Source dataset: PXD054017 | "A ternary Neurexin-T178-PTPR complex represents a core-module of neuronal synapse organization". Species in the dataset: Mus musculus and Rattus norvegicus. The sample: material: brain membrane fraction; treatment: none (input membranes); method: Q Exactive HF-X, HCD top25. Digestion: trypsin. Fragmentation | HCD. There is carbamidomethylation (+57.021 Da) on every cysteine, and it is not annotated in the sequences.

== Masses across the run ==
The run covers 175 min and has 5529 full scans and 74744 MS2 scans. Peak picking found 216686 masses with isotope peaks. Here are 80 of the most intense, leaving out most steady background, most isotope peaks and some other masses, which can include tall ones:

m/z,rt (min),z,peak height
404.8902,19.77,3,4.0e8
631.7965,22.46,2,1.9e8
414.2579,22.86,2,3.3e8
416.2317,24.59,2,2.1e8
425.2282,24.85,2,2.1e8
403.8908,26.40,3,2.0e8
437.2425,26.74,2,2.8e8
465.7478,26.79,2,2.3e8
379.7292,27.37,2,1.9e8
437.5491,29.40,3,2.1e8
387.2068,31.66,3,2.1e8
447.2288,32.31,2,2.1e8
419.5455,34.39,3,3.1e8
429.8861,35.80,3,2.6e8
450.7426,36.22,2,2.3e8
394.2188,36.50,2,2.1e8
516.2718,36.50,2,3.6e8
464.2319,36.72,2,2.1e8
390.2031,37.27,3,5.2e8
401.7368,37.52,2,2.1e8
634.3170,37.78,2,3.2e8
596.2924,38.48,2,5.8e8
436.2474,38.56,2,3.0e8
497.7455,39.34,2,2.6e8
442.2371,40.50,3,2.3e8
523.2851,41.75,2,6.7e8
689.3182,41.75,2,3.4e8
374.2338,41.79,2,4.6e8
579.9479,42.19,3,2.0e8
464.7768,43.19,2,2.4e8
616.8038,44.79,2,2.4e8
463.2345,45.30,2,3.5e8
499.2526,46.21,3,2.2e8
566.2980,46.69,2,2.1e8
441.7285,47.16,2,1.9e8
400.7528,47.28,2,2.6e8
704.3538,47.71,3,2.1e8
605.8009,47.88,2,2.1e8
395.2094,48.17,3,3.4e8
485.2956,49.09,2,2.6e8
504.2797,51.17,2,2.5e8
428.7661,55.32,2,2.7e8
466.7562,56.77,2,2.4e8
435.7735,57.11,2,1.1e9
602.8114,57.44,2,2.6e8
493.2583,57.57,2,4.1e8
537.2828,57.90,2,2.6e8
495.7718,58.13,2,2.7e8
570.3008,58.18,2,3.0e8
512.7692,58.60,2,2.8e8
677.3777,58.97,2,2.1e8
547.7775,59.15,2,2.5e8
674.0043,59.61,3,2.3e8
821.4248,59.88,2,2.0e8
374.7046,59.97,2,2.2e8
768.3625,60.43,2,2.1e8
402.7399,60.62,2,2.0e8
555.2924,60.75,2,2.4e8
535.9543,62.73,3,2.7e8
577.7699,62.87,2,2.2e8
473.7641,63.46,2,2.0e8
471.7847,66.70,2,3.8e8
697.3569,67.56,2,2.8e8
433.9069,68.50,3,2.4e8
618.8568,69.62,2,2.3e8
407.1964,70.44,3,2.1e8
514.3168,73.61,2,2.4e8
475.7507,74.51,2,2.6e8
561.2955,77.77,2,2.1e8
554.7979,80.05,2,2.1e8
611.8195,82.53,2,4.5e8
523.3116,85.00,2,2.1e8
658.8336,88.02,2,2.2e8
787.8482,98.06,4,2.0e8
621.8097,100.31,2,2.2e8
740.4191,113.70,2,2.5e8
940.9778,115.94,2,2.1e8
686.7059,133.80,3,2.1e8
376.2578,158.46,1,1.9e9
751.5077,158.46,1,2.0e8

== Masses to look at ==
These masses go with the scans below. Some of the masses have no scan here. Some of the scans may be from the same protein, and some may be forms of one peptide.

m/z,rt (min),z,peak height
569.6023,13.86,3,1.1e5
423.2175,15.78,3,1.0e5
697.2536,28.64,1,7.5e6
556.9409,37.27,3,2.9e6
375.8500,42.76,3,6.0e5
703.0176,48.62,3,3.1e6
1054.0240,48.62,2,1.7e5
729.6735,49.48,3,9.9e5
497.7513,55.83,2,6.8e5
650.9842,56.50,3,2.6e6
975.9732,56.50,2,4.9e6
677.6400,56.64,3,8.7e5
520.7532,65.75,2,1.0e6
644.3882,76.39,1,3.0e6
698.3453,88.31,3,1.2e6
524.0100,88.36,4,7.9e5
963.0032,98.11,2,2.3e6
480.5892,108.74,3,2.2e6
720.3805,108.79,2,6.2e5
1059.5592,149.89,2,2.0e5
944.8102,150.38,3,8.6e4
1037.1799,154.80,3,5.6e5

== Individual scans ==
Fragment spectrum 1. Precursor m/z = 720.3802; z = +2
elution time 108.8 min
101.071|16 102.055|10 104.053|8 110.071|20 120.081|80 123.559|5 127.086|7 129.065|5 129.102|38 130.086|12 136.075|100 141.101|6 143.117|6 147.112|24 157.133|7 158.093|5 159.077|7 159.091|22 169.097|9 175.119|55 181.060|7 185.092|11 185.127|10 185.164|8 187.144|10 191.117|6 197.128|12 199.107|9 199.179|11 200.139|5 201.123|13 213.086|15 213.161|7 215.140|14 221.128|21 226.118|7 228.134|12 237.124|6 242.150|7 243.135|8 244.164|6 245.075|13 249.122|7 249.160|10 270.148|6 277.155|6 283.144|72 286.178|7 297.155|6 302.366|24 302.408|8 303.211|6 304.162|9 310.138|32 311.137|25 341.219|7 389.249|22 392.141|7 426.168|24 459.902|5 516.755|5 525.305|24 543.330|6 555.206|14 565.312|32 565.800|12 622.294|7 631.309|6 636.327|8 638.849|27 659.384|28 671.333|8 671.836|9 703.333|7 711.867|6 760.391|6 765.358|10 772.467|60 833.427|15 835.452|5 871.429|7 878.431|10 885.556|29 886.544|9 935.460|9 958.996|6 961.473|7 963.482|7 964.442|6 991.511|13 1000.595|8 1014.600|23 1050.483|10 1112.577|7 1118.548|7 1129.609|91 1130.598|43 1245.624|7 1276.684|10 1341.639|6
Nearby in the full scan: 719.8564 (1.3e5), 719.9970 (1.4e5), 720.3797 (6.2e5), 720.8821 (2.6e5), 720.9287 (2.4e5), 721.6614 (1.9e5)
Leading candidate: YFDEILNKLER
Certainty: near certain
From: Plexin-C1 (Plxnc1, Q9QZC2)
Identified fragments: 102.055 imm. E | 120.081 imm. F | 136.075 imm. Y | 158.093 y_1-NH3 | 175.119 y_1 | 200.139 internal LN-CO | 215.140 internal EI-CO | 228.134 internal LN | 243.135 internal EI | 245.075 internal DE | 283.144 a_2 | 304.162 y_2 | 311.137 b_2 | 341.219 internal ILN | 392.141 internal FDE | 426.168 b_3 | 555.206 b_4 | 565.312 y_9++ | 638.849 y_10++ | 659.384 y_5 | 711.867 prec-NH3++ | 772.467 y_6 | 885.556 y_7 | 1014.600 y_8 | 1112.577 y_9-NH3 | 1129.609 y_9 | 1130.598 y_9 isotope | 1276.684 y_10

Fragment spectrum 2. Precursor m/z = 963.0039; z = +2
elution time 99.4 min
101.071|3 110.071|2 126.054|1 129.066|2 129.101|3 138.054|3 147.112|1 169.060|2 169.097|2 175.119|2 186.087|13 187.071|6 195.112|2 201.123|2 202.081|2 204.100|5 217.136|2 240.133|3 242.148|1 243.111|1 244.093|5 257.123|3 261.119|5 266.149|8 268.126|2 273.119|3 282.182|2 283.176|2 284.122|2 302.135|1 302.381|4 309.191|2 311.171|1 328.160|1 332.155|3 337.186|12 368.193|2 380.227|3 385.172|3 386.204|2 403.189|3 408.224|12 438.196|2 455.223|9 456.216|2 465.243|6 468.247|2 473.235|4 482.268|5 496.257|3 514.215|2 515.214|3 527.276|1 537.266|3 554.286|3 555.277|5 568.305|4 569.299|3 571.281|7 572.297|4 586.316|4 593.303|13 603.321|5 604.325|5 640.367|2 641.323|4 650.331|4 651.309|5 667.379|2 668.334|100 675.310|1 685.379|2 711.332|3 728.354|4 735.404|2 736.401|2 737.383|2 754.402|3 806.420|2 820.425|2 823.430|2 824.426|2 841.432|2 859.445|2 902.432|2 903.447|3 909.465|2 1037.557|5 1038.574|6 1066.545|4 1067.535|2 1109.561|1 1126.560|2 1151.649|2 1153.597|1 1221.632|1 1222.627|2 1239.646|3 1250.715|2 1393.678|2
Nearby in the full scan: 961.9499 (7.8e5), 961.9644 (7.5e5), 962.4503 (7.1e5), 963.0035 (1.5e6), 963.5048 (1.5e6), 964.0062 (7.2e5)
Leading candidate: VSLSNALSSPTSLPPAAAGQG
Certainty: near certain
From: Calcium-transporting ATPase (Atp2b2, S4R1C4)
Identified fragments: 101.071 imm. Q | 129.066 internal AG | 169.097 b_2-H2O | 186.087 y_2-H2O | 187.071 y_2-NH3 | 195.112 internal PP | 201.123 internal SL | 202.081 internal SN | 204.100 y_2 | 240.133 internal PAA | 243.111 y_3-H2O | 244.093 y_3-NH3 | 257.123 internal AGQ | 261.119 y_3 | 266.149 internal PPA | 273.119 internal SNA | 282.182 b_3-H2O | 311.171 internal PAAA | 328.160 internal AAGQ | 332.155 y_4 | 337.186 internal PPAA | 368.193 internal PAAAG | 386.204 internal LSNA | 403.189 y_5 | 408.224 internal PPAAA | 465.243 internal PPAAAG | 496.257 internal PAAAGQ | 554.286 b_6-H2O | 555.277 b_6-NH3 | 571.281 y_7 | 572.297 b_6 | 651.309 y_8-NH3 | 667.379 b_7-H2O | 668.334 y_8 | 685.379 b_7 | 754.402 b_8-H2O | 841.432 b_9-H2O | 859.445 b_9 | 1066.545 y_12 | 1067.535 y_12 isotope | 1126.560 b_12-H2O | 1153.597 y_13 | 1239.646 b_13-H2O

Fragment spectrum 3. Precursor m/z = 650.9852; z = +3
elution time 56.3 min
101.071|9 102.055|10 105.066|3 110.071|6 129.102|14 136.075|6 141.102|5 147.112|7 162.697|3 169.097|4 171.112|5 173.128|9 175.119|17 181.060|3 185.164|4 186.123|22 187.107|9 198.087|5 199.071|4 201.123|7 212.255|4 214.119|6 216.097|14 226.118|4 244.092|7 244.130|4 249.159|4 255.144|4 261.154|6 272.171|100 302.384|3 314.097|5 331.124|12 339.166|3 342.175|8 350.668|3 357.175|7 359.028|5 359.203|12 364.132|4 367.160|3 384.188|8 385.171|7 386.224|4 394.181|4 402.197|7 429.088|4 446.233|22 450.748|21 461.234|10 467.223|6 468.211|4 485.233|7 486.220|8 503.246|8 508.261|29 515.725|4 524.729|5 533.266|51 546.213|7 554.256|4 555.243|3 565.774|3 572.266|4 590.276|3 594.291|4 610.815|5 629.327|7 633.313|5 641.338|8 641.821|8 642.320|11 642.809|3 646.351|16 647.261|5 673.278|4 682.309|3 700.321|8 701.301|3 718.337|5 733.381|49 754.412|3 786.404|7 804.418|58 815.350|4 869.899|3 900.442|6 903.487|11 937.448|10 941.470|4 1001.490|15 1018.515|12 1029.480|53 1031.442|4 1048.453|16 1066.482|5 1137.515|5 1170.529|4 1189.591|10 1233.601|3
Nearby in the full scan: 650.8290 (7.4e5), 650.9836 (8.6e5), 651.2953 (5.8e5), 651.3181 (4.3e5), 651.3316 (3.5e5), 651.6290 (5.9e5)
Leading candidate: QSSVTSQSQDVASLSSPSR
Certainty: near certain
From: Calcium-transporting ATPase (Atp2b2, S4R1C4)
Identified fragments: 101.071 a_1 | 169.097 internal SV-H2O | 171.112 internal VA | 173.128 internal VT-CO | 175.119 y_1 | 187.107 internal SV | 198.087 b_2-H2O | 199.071 b_2-NH3 | 201.123 internal VT | 216.097 b_2 | 244.092 internal QD | 331.124 internal SQD | 342.175 y_3-NH3 | 359.203 y_3 | 384.188 b_4-H2O | 385.171 b_4-NH3 | 402.197 b_4 | 446.233 y_4 | 485.233 b_5-H2O | 486.220 b_5-NH3 | 503.246 b_5 | 533.266 y_5 | 572.266 b_6-H2O | 590.276 b_6 | 629.327 y_6-NH3 | 646.351 y_6 | 700.321 b_7-H2O | 701.301 b_7-NH3 | 718.337 b_7 | 733.381 y_7 | 786.404 y_8-H2O | 804.418 y_8 | 903.487 y_9 | 1001.490 y_10-NH3 | 1018.515 y_10 | 1048.453 b_10 | 1233.601 y_12

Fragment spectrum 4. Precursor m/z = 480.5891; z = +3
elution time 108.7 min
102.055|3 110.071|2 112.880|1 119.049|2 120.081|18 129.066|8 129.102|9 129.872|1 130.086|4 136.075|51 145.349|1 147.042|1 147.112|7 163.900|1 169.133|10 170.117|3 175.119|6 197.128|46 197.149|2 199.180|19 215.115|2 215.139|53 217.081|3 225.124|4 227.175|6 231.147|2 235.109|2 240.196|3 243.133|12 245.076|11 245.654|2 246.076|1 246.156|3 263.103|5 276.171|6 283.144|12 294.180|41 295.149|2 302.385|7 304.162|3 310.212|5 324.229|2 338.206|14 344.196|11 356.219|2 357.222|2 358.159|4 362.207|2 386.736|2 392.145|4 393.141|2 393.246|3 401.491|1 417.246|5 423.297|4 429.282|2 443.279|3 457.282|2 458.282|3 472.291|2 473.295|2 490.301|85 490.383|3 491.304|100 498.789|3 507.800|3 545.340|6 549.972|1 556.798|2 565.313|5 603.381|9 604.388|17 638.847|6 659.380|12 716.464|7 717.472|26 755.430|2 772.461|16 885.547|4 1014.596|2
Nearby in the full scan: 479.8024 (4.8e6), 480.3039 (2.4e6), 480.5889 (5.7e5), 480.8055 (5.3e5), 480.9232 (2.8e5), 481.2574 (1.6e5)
The same neutral mass as scan 1, at another charge and at about the same time. Shared peaks include that scan's y_1, y_2, y_5, y_6, y_7, y_8, y_9++ and y_10++.
Leading candidate: YFDEILNKLER
Certainty: near certain
From: Plexin-C1 (Plxnc1, Q9QZC2)
Identified fragments: 102.055 imm. E | 120.081 imm. F | 136.075 imm. Y | 175.119 y_1 | 283.144 a_2 | 304.162 y_2 | 338.206 internal EIL-H2O | 356.219 internal EIL | 358.159 internal DEI | 386.736 y_6++ | 392.145 internal FDE | 417.246 y_3 | 443.279 y_7++ | 498.789 y_8-H2O++ | 507.800 y_8++ | 545.340 y_4 | 556.798 y_9-NH3++ | 565.313 y_9++ | 638.847 y_10++ | 659.380 y_5 | 755.430 y_6-NH3 | 772.461 y_6 | 885.547 y_7 | 1014.596 y_8

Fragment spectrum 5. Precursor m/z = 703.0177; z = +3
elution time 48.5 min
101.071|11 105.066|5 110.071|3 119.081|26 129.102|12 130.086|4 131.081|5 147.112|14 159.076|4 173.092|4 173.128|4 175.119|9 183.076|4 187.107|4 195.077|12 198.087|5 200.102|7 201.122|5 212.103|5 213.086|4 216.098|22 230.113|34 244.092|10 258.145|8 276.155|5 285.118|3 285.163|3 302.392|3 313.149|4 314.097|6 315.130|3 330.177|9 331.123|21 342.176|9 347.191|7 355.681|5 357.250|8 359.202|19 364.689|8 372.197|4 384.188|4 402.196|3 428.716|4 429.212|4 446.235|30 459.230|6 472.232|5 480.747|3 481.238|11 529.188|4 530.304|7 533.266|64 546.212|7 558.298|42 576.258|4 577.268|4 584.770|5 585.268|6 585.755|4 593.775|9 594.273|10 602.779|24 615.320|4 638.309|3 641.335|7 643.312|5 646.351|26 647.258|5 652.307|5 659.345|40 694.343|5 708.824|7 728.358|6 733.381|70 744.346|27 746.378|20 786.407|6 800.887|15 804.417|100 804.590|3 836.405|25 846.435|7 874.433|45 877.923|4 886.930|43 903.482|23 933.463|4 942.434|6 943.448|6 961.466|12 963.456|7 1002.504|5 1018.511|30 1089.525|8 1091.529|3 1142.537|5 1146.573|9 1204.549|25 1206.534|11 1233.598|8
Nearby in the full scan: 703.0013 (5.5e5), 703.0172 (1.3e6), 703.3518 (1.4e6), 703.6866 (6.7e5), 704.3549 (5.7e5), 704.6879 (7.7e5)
Against scan 3, the neutral mass is about 156.10 Da heavier. The peaks in common include that scan's y_4, y_5, y_6, y_7, y_8, y_9, y_10 and y_12. Shifted by that mass: that scan's b_2 to 372.197 (b_3 here), b_4 to 558.298 (b_5 here), b_5 to 659.345 (b_6 here), b_6 to 746.378 (b_7 here), b_7 to 874.433 (b_8 here).
Leading candidate: RQSSVTSQSQDVASLSSPSR
Certainty: near certain
From: Calcium-transporting ATPase (Atp2b2, S4R1C4)
Identified fragments: 101.071 imm. Q | 131.081 internal AS-CO | 159.076 internal AS | 173.128 internal VT-CO | 175.119 y_1 | 187.107 internal SV | 198.087 internal QS-H2O | 201.122 internal VT | 216.098 internal QS | 244.092 internal QD | 258.145 internal VAS | 285.163 b_2 | 330.177 b_6++ | 331.123 internal SQD | 342.176 y_3-NH3 | 359.202 y_3 | 364.689 b_7-H2O++ | 372.197 b_3 | 402.196 internal QSSV | 428.716 b_8-H2O++ | 429.212 y_4-NH3 | 446.235 y_4 | 459.230 b_4 | 472.232 b_9-H2O++ | 481.238 b_9++ | 530.304 a_5 | 533.266 y_5 | 558.298 b_5 | 593.775 b_11-H2O++ | 594.273 b_11-H2O++ isotope | 602.779 b_11++ | 641.335 b_6-H2O | 643.312 b_12-H2O++ | 646.351 y_6 | 652.307 b_12++ | 659.345 b_6 | 728.358 b_7-H2O | 733.381 y_7 | 746.378 b_7 | 786.407 y_8-H2O | 804.417 y_8 | 846.435 a_8 | 874.433 b_8 | 903.482 y_9 | 933.463 a_9 | 943.448 b_9-H2O | 961.466 b_9 | 1018.511 y_10 | 1089.525 b_10 | 1146.573 y_11 | 1204.549 b_11 | 1233.598 y_12

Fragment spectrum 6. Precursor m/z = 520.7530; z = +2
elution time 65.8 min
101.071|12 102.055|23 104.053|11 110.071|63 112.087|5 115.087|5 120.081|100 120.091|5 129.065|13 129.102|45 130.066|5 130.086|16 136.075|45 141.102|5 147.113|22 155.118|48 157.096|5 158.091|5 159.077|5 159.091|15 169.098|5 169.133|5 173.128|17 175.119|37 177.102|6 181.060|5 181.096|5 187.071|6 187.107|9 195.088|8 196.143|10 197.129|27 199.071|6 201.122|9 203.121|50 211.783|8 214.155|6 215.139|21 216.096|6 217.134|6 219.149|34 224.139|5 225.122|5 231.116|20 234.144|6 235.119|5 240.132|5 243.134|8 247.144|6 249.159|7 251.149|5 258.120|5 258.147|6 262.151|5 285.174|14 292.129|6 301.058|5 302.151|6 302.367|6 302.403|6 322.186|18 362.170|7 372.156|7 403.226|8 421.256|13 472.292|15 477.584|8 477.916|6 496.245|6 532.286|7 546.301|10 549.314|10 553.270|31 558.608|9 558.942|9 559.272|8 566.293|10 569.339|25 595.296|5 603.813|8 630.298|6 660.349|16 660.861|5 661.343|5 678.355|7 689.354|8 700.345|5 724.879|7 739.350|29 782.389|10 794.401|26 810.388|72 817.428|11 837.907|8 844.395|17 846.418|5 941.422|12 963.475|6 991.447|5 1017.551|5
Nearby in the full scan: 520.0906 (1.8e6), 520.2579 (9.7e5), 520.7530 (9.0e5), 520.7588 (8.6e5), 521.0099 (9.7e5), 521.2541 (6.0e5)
Leading candidate: VMAWYQSR
Certainty: near certain
From: Neuroblastoma amplified sequence (Nbas, E9Q411)
Identified fragments: 101.071 imm. Q | 104.053 imm. M | 112.087 imm. R-NH3 | 136.075 imm. Y | 158.091 y_1-NH3 | 159.091 imm. W | 175.119 y_1 | 203.121 a_2 | 231.116 b_2 | 262.151 y_2 | 302.151 b_3 | 553.270 y_4 | 739.350 y_5 | 810.388 y_6 | 941.422 y_7

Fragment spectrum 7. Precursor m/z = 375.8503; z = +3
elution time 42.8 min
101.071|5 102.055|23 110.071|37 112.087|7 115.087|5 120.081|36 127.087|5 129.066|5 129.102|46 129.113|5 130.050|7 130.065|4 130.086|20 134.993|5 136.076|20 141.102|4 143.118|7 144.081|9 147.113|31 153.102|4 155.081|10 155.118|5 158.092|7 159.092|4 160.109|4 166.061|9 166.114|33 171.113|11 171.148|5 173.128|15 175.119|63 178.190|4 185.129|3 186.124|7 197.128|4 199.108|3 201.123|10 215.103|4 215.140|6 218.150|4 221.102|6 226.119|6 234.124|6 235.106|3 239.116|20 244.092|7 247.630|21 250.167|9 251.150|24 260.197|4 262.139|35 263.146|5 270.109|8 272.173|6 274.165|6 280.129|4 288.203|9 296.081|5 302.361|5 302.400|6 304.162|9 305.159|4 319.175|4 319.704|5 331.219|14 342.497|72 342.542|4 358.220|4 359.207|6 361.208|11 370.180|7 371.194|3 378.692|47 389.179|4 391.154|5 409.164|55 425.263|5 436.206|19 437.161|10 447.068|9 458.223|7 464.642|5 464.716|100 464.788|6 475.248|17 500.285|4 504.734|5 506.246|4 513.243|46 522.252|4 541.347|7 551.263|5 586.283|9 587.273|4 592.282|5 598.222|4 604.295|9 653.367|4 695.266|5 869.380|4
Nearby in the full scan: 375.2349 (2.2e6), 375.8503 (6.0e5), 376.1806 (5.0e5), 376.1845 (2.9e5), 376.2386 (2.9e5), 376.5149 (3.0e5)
Leading candidate: EEKGCLFSR
Certainty: likely
From: RCG21274 (rCG_21274, A6J1J8, Rattus norvegicus), if the peptide is right
Identified fragments: 102.055 a_1 | 112.087 imm. R-NH3 | 120.081 imm. F | 129.113 imm. R | 158.092 y_1-NH3 | 175.119 y_1 | 370.180 y_6++

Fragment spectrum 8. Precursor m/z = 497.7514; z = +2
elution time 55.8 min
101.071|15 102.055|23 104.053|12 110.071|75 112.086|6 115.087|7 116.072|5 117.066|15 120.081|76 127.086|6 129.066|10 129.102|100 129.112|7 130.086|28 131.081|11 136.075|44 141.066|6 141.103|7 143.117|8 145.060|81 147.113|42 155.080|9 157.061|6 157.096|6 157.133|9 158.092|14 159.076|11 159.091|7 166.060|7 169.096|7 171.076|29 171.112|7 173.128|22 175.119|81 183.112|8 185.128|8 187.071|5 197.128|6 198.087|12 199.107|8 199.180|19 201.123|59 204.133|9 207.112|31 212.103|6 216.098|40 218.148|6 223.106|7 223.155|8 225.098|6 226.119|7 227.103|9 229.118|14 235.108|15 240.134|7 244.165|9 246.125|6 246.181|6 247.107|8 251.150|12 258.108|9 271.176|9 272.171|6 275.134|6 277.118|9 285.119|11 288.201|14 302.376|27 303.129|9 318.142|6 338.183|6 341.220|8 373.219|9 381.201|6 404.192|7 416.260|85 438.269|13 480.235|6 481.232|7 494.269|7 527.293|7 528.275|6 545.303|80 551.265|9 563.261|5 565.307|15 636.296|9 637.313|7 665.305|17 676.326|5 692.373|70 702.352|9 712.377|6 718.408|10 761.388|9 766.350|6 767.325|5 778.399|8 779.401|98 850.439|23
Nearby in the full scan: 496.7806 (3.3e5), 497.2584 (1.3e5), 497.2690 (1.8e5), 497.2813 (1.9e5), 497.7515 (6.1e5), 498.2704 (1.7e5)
Leading candidate: SGASFQ[Deamidated]GALR
Certainty: near certain
From: Calcium-transporting ATPase (Atp2b2, S4R1C4)
Identified fragments: 101.071 internal GA-CO | 112.086 imm. R-NH3 | 117.066 a_2 | 120.081 imm. F | 129.066 internal GA | 129.112 imm. R | 131.081 internal AS-CO | 141.066 internal AS-H2O | 145.060 b_2 | 157.133 internal AL-CO | 158.092 y_1-NH3 | 159.076 internal AS | 175.119 y_1 | 185.128 internal AL | 187.071 internal Q[Deamidated]G | 198.087 b_3-H2O | 207.112 internal SF-CO | 216.098 b_3 | 235.108 internal SF | 258.108 internal Q[Deamidated]GA | 271.176 y_2-NH3 | 275.134 a_4 | 277.118 internal FQ[Deamidated] | 285.119 b_4-H2O | 288.201 y_2 | 303.129 b_4 | 381.201 y_7-H2O++ | 416.260 y_4 | 528.275 y_5-NH3 | 545.303 y_5 | 692.373 y_6 | 761.388 y_7-H2O | 779.401 y_7 | 850.439 y_8

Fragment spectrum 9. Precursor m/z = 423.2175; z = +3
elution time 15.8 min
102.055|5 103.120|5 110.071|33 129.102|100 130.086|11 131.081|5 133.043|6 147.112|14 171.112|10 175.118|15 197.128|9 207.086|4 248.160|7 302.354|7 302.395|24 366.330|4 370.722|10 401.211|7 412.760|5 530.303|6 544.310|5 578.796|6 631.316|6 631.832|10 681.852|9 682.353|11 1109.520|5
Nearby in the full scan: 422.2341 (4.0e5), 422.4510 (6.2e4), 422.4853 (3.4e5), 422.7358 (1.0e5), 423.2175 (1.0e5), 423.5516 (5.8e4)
Leading candidate: unidentified

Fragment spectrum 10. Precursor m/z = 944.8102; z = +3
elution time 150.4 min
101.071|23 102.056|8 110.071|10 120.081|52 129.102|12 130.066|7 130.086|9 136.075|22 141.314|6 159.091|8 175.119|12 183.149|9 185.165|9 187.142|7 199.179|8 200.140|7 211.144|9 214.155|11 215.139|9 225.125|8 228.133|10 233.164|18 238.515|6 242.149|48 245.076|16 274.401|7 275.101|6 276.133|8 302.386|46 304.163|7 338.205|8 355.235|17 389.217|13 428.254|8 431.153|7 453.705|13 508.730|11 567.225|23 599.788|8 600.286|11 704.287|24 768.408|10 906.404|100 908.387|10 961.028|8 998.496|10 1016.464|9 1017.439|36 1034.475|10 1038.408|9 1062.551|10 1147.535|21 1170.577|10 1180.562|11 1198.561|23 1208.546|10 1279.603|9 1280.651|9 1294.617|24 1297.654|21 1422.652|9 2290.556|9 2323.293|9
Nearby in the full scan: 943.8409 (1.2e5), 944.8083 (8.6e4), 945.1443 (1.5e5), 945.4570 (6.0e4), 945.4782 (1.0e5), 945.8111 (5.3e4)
Leading candidate: QLILDGQWDEVLQFIQPLECMEK
Certainty: very likely
From: WD repeat-containing protein 47 (Wdr47, Q8CGF6)
Identified fragments: 101.071 a_1 | 102.056 imm. E | 120.081 imm. F | 129.102 y_1-H2O | 130.066 y_2-NH3++ | 130.086 y_1-NH3 | 159.091 imm. W | 183.149 internal PL-CO | 211.144 internal PL | 214.155 a_2 | 225.125 b_2-NH3 | 242.149 b_2 | 245.076 internal DE | 275.101 y_4-H2O++ | 276.133 internal QF | 338.205 b_3-NH3 | 355.235 b_3 | 389.217 internal LQF | 431.153 internal WDE | 453.705 y_7++ | 508.730 y_8-H2O++ | 567.225 y_4 | 768.408 b_7 | 906.404 y_7 | 1016.464 y_8-H2O | 1017.439 y_8-NH3 | 1034.475 y_8 | 1147.535 y_9 | 1170.577 a_10 | 1180.562 b_10-H2O | 1198.561 b_10 | 1279.603 b_11-H2O | 1280.651 b_11-NH3 | 1294.617 y_10 | 1297.654 b_11 | 1422.652 y_11

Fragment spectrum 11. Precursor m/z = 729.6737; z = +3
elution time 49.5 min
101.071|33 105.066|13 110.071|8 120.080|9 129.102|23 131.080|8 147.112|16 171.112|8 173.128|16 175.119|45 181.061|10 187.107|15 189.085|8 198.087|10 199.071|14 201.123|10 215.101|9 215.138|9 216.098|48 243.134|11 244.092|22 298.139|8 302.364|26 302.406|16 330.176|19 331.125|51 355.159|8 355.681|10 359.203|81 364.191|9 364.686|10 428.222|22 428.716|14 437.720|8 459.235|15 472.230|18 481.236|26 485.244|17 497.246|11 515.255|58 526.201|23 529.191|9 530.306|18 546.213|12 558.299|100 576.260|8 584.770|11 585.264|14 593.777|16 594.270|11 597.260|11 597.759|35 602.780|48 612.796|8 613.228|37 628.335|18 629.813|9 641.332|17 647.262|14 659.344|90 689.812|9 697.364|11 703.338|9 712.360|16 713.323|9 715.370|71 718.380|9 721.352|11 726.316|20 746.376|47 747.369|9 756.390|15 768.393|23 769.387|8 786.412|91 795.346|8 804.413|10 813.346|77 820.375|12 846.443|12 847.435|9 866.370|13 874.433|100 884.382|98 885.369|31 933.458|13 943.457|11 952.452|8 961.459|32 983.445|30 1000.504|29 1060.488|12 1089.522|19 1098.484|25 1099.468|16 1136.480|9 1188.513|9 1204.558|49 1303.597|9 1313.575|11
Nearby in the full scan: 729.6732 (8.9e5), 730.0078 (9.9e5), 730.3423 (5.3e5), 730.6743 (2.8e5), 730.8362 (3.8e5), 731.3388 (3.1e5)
Against scan 5, this peptide measures about 79.97 Da heavier. Recurring here: that scan's b_8, b_9, b_9++, b_10, b_11, b_11++, y_1 and y_3. Shifted by that mass: scan 5's y_4 to 526.201, y_5 to 613.228, y_6 to 726.316, y_7 to 813.346, y_8 to 884.382.
Leading candidate: RQSSVTSQSQDVASLSS[Phospho]PSR
Certainty: very likely
From: Calcium-transporting ATPase (Atp2b2, S4R1C4)
Identified fragments: 101.071 imm. Q | 171.112 internal VA | 173.128 internal VT-CO | 175.119 y_1 | 187.107 internal SV | 189.085 internal TS | 198.087 internal QS-H2O | 201.123 internal VT | 215.101 internal DV | 216.098 internal QS | 244.092 internal QD | 330.176 b_6++ | 331.125 internal SQD | 359.203 y_3 | 364.686 b_7-H2O++ | 428.222 y_4-H3PO4 | 428.716 b_8-H2O++ | 437.720 b_8++ | 459.235 b_4 | 472.230 b_9-H2O++ | 481.236 b_9++ | 515.255 y_5-H3PO4 | 526.201 y_4 | 530.306 a_5 | 558.299 b_5 | 593.777 b_11-H2O++ | 594.270 b_11-NH3++ | 602.780 b_11++ | 613.228 y_5 | 628.335 y_6-H3PO4 | 641.332 b_6-H2O | 659.344 b_6 | 715.370 y_7-H3PO4 | 718.380 a_7 | 726.316 y_6 | 746.376 b_7 | 747.369 b_7 isotope | 786.412 y_8-H3PO4 | 795.346 y_7-H2O | 813.346 y_7 | 846.443 a_8 | 847.435 a_8 isotope | 866.370 y_8-H2O | 874.433 b_8 | 884.382 y_8 | 933.458 a_9 | 943.457 b_9-H2O | 961.459 b_9 | 983.445 y_9 | 1000.504 y_10-H3PO4 | 1089.522 b_10 | 1098.484 y_10 | 1204.558 b_11 | 1303.597 b_12 | 1313.575 y_12

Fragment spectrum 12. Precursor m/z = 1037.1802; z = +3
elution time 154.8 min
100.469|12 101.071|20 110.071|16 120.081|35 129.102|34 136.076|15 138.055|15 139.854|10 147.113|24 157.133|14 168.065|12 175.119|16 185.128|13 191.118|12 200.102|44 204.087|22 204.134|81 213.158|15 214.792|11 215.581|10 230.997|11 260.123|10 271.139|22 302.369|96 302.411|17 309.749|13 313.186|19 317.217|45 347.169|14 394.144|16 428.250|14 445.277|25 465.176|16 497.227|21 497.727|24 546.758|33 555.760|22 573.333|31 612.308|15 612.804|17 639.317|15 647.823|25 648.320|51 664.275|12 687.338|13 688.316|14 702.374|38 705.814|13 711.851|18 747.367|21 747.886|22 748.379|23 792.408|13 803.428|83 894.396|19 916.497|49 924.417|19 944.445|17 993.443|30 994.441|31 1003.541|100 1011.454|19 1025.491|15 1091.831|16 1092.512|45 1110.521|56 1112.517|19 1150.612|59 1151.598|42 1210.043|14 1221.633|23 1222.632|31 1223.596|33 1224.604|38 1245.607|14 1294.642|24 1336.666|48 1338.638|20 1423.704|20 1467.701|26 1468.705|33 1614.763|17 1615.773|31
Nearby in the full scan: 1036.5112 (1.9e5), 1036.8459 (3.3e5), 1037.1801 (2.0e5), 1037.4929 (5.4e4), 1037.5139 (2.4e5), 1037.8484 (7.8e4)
Leading candidate: TPHIDSCLSVIAQAFMDAFSLTEQQLGK via the M+2 peak
Certainty: near certain
From: Plexin-C1 (Plxnc1, Q9QZC2)
Identified fragments: 101.071 imm. Q | 110.071 imm. H | 120.081 imm. F | 129.102 y_1-H2O | 147.113 y_1 | 157.133 internal IA-CO | 185.128 internal IA | 200.102 internal AQ | 204.134 y_2 | 213.158 internal VI | 271.139 internal AQA | 313.186 internal IAQ | 317.217 y_3 | 347.169 internal QAF | 394.144 internal FMD | 428.250 y_4-NH3 | 445.277 y_4 | 465.176 internal AFMD | 497.227 b_9-H2O++ | 497.727 b_9-H2O++ isotope | 546.758 b_10-H2O++ | 555.760 b_10++ | 573.333 y_5 | 612.308 b_11++ | 612.804 b_11++ isotope | 647.823 b_12++ | 648.320 b_12++ isotope | 702.374 y_6 | 711.851 b_13++ | 747.367 b_14++ | 803.428 y_7 | 916.497 y_8 | 924.417 b_8 | 993.443 b_9-H2O | 994.441 b_9-H2O isotope | 1003.541 y_9 | 1011.454 b_9 | 1110.521 b_10 | 1150.612 y_10 | 1151.598 y_10 isotope | 1221.633 y_11 | 1222.632 y_11 isotope | 1223.596 b_11 | 1224.604 b_11 isotope | 1294.642 b_12 | 1336.666 y_12 | 1467.701 y_13 | 1468.705 y_13 isotope | 1614.763 y_14 | 1615.773 y_14 isotope

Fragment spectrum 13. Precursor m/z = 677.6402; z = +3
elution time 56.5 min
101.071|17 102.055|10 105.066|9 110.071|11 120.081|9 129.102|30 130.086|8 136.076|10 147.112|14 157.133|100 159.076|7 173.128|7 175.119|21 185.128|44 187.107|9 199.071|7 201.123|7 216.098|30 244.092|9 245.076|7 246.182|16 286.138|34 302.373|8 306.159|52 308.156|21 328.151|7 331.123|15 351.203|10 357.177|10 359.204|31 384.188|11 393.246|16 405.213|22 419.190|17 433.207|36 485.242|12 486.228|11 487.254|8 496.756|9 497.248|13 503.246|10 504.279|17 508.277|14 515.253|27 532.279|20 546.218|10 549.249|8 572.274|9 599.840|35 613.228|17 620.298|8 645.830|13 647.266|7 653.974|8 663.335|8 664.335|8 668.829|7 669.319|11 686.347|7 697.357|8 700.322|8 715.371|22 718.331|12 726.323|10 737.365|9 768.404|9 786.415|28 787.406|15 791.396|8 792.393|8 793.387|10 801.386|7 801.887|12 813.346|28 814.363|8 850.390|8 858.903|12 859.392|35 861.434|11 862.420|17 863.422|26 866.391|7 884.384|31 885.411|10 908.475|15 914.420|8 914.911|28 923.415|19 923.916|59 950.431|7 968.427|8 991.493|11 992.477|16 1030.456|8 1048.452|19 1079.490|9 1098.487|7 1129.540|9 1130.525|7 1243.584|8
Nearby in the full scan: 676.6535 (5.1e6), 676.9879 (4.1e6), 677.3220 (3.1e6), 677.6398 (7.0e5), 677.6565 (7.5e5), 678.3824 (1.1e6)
Against scan 3, the neutral mass is about 79.97 Da heavier. The peaks in common include scan 3's b_2, b_5, b_7, b_10, y_1 and y_3. Shifted by that mass: that scan's y_5 to 613.228, y_6 to 726.323, y_7 to 813.346, y_8 to 884.384, y_10 to 1098.487.
Leading candidate: QSSVTSQSQDVASLSS[Phospho]PSR
Certainty: likely
Other contenders: QSSVTSQSQDVASLS[Phospho]SPSR - long shot
From: Calcium-transporting ATPase (Atp2b2, S4R1C4)
Identified fragments (first sequence): 101.071 a_1 | 175.119 y_1 | 199.071 b_2-NH3 | 216.098 b_2 | 286.138 internal DVA | 331.123 internal SQD | 359.204 y_3 | 384.188 b_4-H2O | 485.242 b_5-H2O | 503.246 b_5 | 515.253 y_5-H3PO4 | 572.274 b_6-H2O | 613.228 y_5 | 700.322 b_7-H2O | 715.371 y_7-H3PO4 | 718.331 b_7 | 726.323 y_6 | 786.415 y_8-H3PO4 | 787.406 y_8-H3PO4 isotope | 813.346 y_7 | 814.363 y_7 isotope | 884.384 y_8 | 1030.456 b_10-H2O | 1048.452 b_10 | 1098.487 y_10

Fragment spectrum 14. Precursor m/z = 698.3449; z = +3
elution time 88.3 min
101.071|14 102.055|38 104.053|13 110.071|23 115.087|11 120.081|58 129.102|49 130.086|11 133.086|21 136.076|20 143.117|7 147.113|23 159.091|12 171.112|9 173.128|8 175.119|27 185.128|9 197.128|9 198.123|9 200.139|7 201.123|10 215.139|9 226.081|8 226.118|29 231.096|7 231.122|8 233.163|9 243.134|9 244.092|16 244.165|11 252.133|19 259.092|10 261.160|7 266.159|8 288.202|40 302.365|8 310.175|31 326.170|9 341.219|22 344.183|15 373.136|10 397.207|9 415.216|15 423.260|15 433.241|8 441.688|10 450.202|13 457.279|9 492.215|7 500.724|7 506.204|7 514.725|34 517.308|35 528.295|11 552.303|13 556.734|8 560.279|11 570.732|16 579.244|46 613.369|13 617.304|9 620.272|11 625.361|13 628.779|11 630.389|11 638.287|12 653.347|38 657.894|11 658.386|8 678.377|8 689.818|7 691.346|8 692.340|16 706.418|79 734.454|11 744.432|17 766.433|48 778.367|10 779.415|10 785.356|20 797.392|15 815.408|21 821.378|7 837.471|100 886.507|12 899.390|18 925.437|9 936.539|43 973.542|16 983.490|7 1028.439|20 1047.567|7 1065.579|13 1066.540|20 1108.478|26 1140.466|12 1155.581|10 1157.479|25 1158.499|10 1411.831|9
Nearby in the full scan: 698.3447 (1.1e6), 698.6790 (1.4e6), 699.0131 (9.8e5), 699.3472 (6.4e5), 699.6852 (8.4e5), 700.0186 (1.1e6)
Leading candidate: KHENEFNEEVALTEIYK
Certainty: near certain
From: Plexin-C1 (Plxnc1, Q9QZC2)
Identified fragments: 102.055 imm. E | 110.071 imm. H | 120.081 imm. F | 129.102 y_1-H2O | 130.086 y_1-NH3 | 136.076 imm. Y | 143.117 internal VA-CO | 147.113 y_1 | 171.112 internal VA | 185.128 internal AL | 197.128 internal LT-H2O | 215.139 internal LT | 226.081 internal EN-H2O | 231.096 internal TE | 243.134 internal EI | 244.092 internal EN | 259.092 internal EE | 266.159 b_2 | 310.175 y_2 | 326.170 internal LTE-H2O | 344.183 internal LTE | 373.136 internal ENE | 415.216 internal ALTE | 423.260 y_3 | 441.688 b_7-NH3++ | 450.202 b_7++ | 492.215 b_4-NH3 | 514.725 b_8++ | 552.303 y_4 | 570.732 b_9-NH3++ | 579.244 b_9++ | 620.272 b_5-H2O | 628.779 b_10++ | 638.287 b_5 | 653.347 y_5 | 692.340 prec-H2O+++ | 766.433 y_6 | 785.356 b_6 | 837.471 y_7 | 899.390 b_7 | 936.539 y_8 | 1028.439 b_8 | 1047.567 y_9-H2O | 1065.579 y_9 | 1140.466 b_9-NH3 | 1157.479 b_9 | 1158.499 b_9 isotope

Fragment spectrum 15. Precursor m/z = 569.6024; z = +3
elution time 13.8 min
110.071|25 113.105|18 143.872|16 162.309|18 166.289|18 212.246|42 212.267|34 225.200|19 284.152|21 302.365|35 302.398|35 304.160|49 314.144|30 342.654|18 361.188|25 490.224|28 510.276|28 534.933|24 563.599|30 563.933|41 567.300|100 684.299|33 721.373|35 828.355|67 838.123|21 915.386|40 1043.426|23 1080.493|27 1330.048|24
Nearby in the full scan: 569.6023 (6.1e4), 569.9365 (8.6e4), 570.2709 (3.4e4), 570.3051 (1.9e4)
Leading candidate: RGPGAAGPGASGSGHGEER
Certainty: near certain
From: Alpha-2A adrenergic receptor (Adra2a, Q01338)
Identified fragments: 110.071 imm. H | 284.152 b_7++ | 304.160 y_2 | 314.144 y_5++ | 342.654 y_6++ | 361.188 b_9++ | 490.224 y_4 | 510.276 b_6 | 563.599 prec-H2O+++ | 563.933 prec-H2O+++ isotope | 567.300 b_7 | 684.299 y_6 | 721.373 b_9 | 828.355 y_8 | 915.386 y_9

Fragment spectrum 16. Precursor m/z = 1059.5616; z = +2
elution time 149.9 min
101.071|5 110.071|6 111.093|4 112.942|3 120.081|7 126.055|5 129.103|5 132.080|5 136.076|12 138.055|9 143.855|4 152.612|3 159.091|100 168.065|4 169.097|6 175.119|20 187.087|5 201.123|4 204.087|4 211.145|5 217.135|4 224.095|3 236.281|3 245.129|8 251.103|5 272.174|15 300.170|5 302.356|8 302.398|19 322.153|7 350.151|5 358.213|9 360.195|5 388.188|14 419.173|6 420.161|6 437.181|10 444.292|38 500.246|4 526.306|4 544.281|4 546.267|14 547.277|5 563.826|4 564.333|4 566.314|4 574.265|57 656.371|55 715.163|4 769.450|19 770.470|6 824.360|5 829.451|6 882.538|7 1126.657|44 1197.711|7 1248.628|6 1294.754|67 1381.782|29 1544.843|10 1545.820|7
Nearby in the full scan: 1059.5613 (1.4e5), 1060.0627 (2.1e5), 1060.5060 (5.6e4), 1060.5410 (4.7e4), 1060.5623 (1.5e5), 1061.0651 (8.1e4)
Leading candidate: [Gln->pyro-Glu]-QYIWYSPAPFLLPDGLVR
Certainty: near certain
From: Neuroblastoma amplified sequence (Nbas, E9Q411)
Identified fragments: 101.071 imm. Q | 120.081 imm. F | 136.076 imm. Y | 159.091 imm. W | 169.097 internal PA | 175.119 y_1 | 211.145 internal LP | 217.135 internal PF-CO | 245.129 internal PF | 251.103 internal YS | 272.174 internal IW-CO | 300.170 internal IW | 322.153 internal WY-CO | 350.151 internal WY | 358.213 internal PFL | 360.195 a_3 | 388.188 b_3 | 419.173 internal WYS-H2O | 437.181 internal WYS | 444.292 y_4 | 526.306 internal PAPFL | 546.267 a_4 | 547.277 a_4 isotope | 574.265 b_4 | 656.371 y_6 | 769.450 y_7 | 824.360 b_6 | 882.538 y_8 | 1126.657 y_10 | 1294.754 y_12 | 1381.782 y_13 | 1544.843 y_14

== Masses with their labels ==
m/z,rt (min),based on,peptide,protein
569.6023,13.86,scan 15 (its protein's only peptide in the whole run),RGPGAAGPGASGSGHGEER,Adra2a (rests on one peptide)
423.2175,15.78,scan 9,unassigned,-
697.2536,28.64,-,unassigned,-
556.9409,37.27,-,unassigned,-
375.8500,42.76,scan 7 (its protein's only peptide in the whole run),EEKGCLFSR (uncertain),"RCG21274 (A6J1J8), if the peptide is right (rests on one peptide)"
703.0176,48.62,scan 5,RQSSVTSQSQDVASLSSPSR,Atp2b2
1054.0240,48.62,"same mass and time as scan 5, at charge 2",RQSSVTSQSQDVASLSSPSR,Atp2b2
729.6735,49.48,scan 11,RQSSVTSQSQDVASLSS[Phospho]PSR,Atp2b2
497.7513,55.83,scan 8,SGASFQ[Deamidated]GALR,Atp2b2
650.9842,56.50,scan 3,QSSVTSQSQDVASLSSPSR,Atp2b2
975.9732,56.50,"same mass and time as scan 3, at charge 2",QSSVTSQSQDVASLSSPSR,Atp2b2
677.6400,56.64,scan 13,QSSVTSQSQDVASLSS[Phospho]PSR (site uncertain),Atp2b2
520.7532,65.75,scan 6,VMAWYQSR,Nbas
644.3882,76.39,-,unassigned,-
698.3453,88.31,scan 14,KHENEFNEEVALTEIYK,Plxnc1
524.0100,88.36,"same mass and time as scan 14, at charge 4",KHENEFNEEVALTEIYK,Plxnc1
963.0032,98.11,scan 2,VSLSNALSSPTSLPPAAAGQG,Atp2b2
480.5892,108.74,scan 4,YFDEILNKLER,Plxnc1
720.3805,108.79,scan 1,YFDEILNKLER,Plxnc1
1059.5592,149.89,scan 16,[Gln->pyro-Glu]-QYIWYSPAPFLLPDGLVR,Nbas
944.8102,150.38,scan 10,QLILDGQWDEVLQFIQPLECMEK,Wdr47
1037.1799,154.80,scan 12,TPHIDSCLSVIAQAFMDAFSLTEQQLGK via the M+2 peak,Plxnc1

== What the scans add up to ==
- Scans 1, 4, 12 and 14: 3 peptides of Plexin-C1 (Plxnc1, Q9QZC2). These scans cover residues 1441-1468, 1516-1532 and 1537-1547 of its 1574 residues.
- Scans 2, 3, 5, 8, 11 and 13: 4 peptides of Calcium-transporting ATPase (Atp2b2, S4R1C4). These scans cover residues 1104-1154 of its 1154 residues.
- Scans 6 and 16: 2 peptides of Neuroblastoma amplified sequence (Nbas, E9Q411). These scans cover residues 64-81 and 841-848 of its 2356 residues.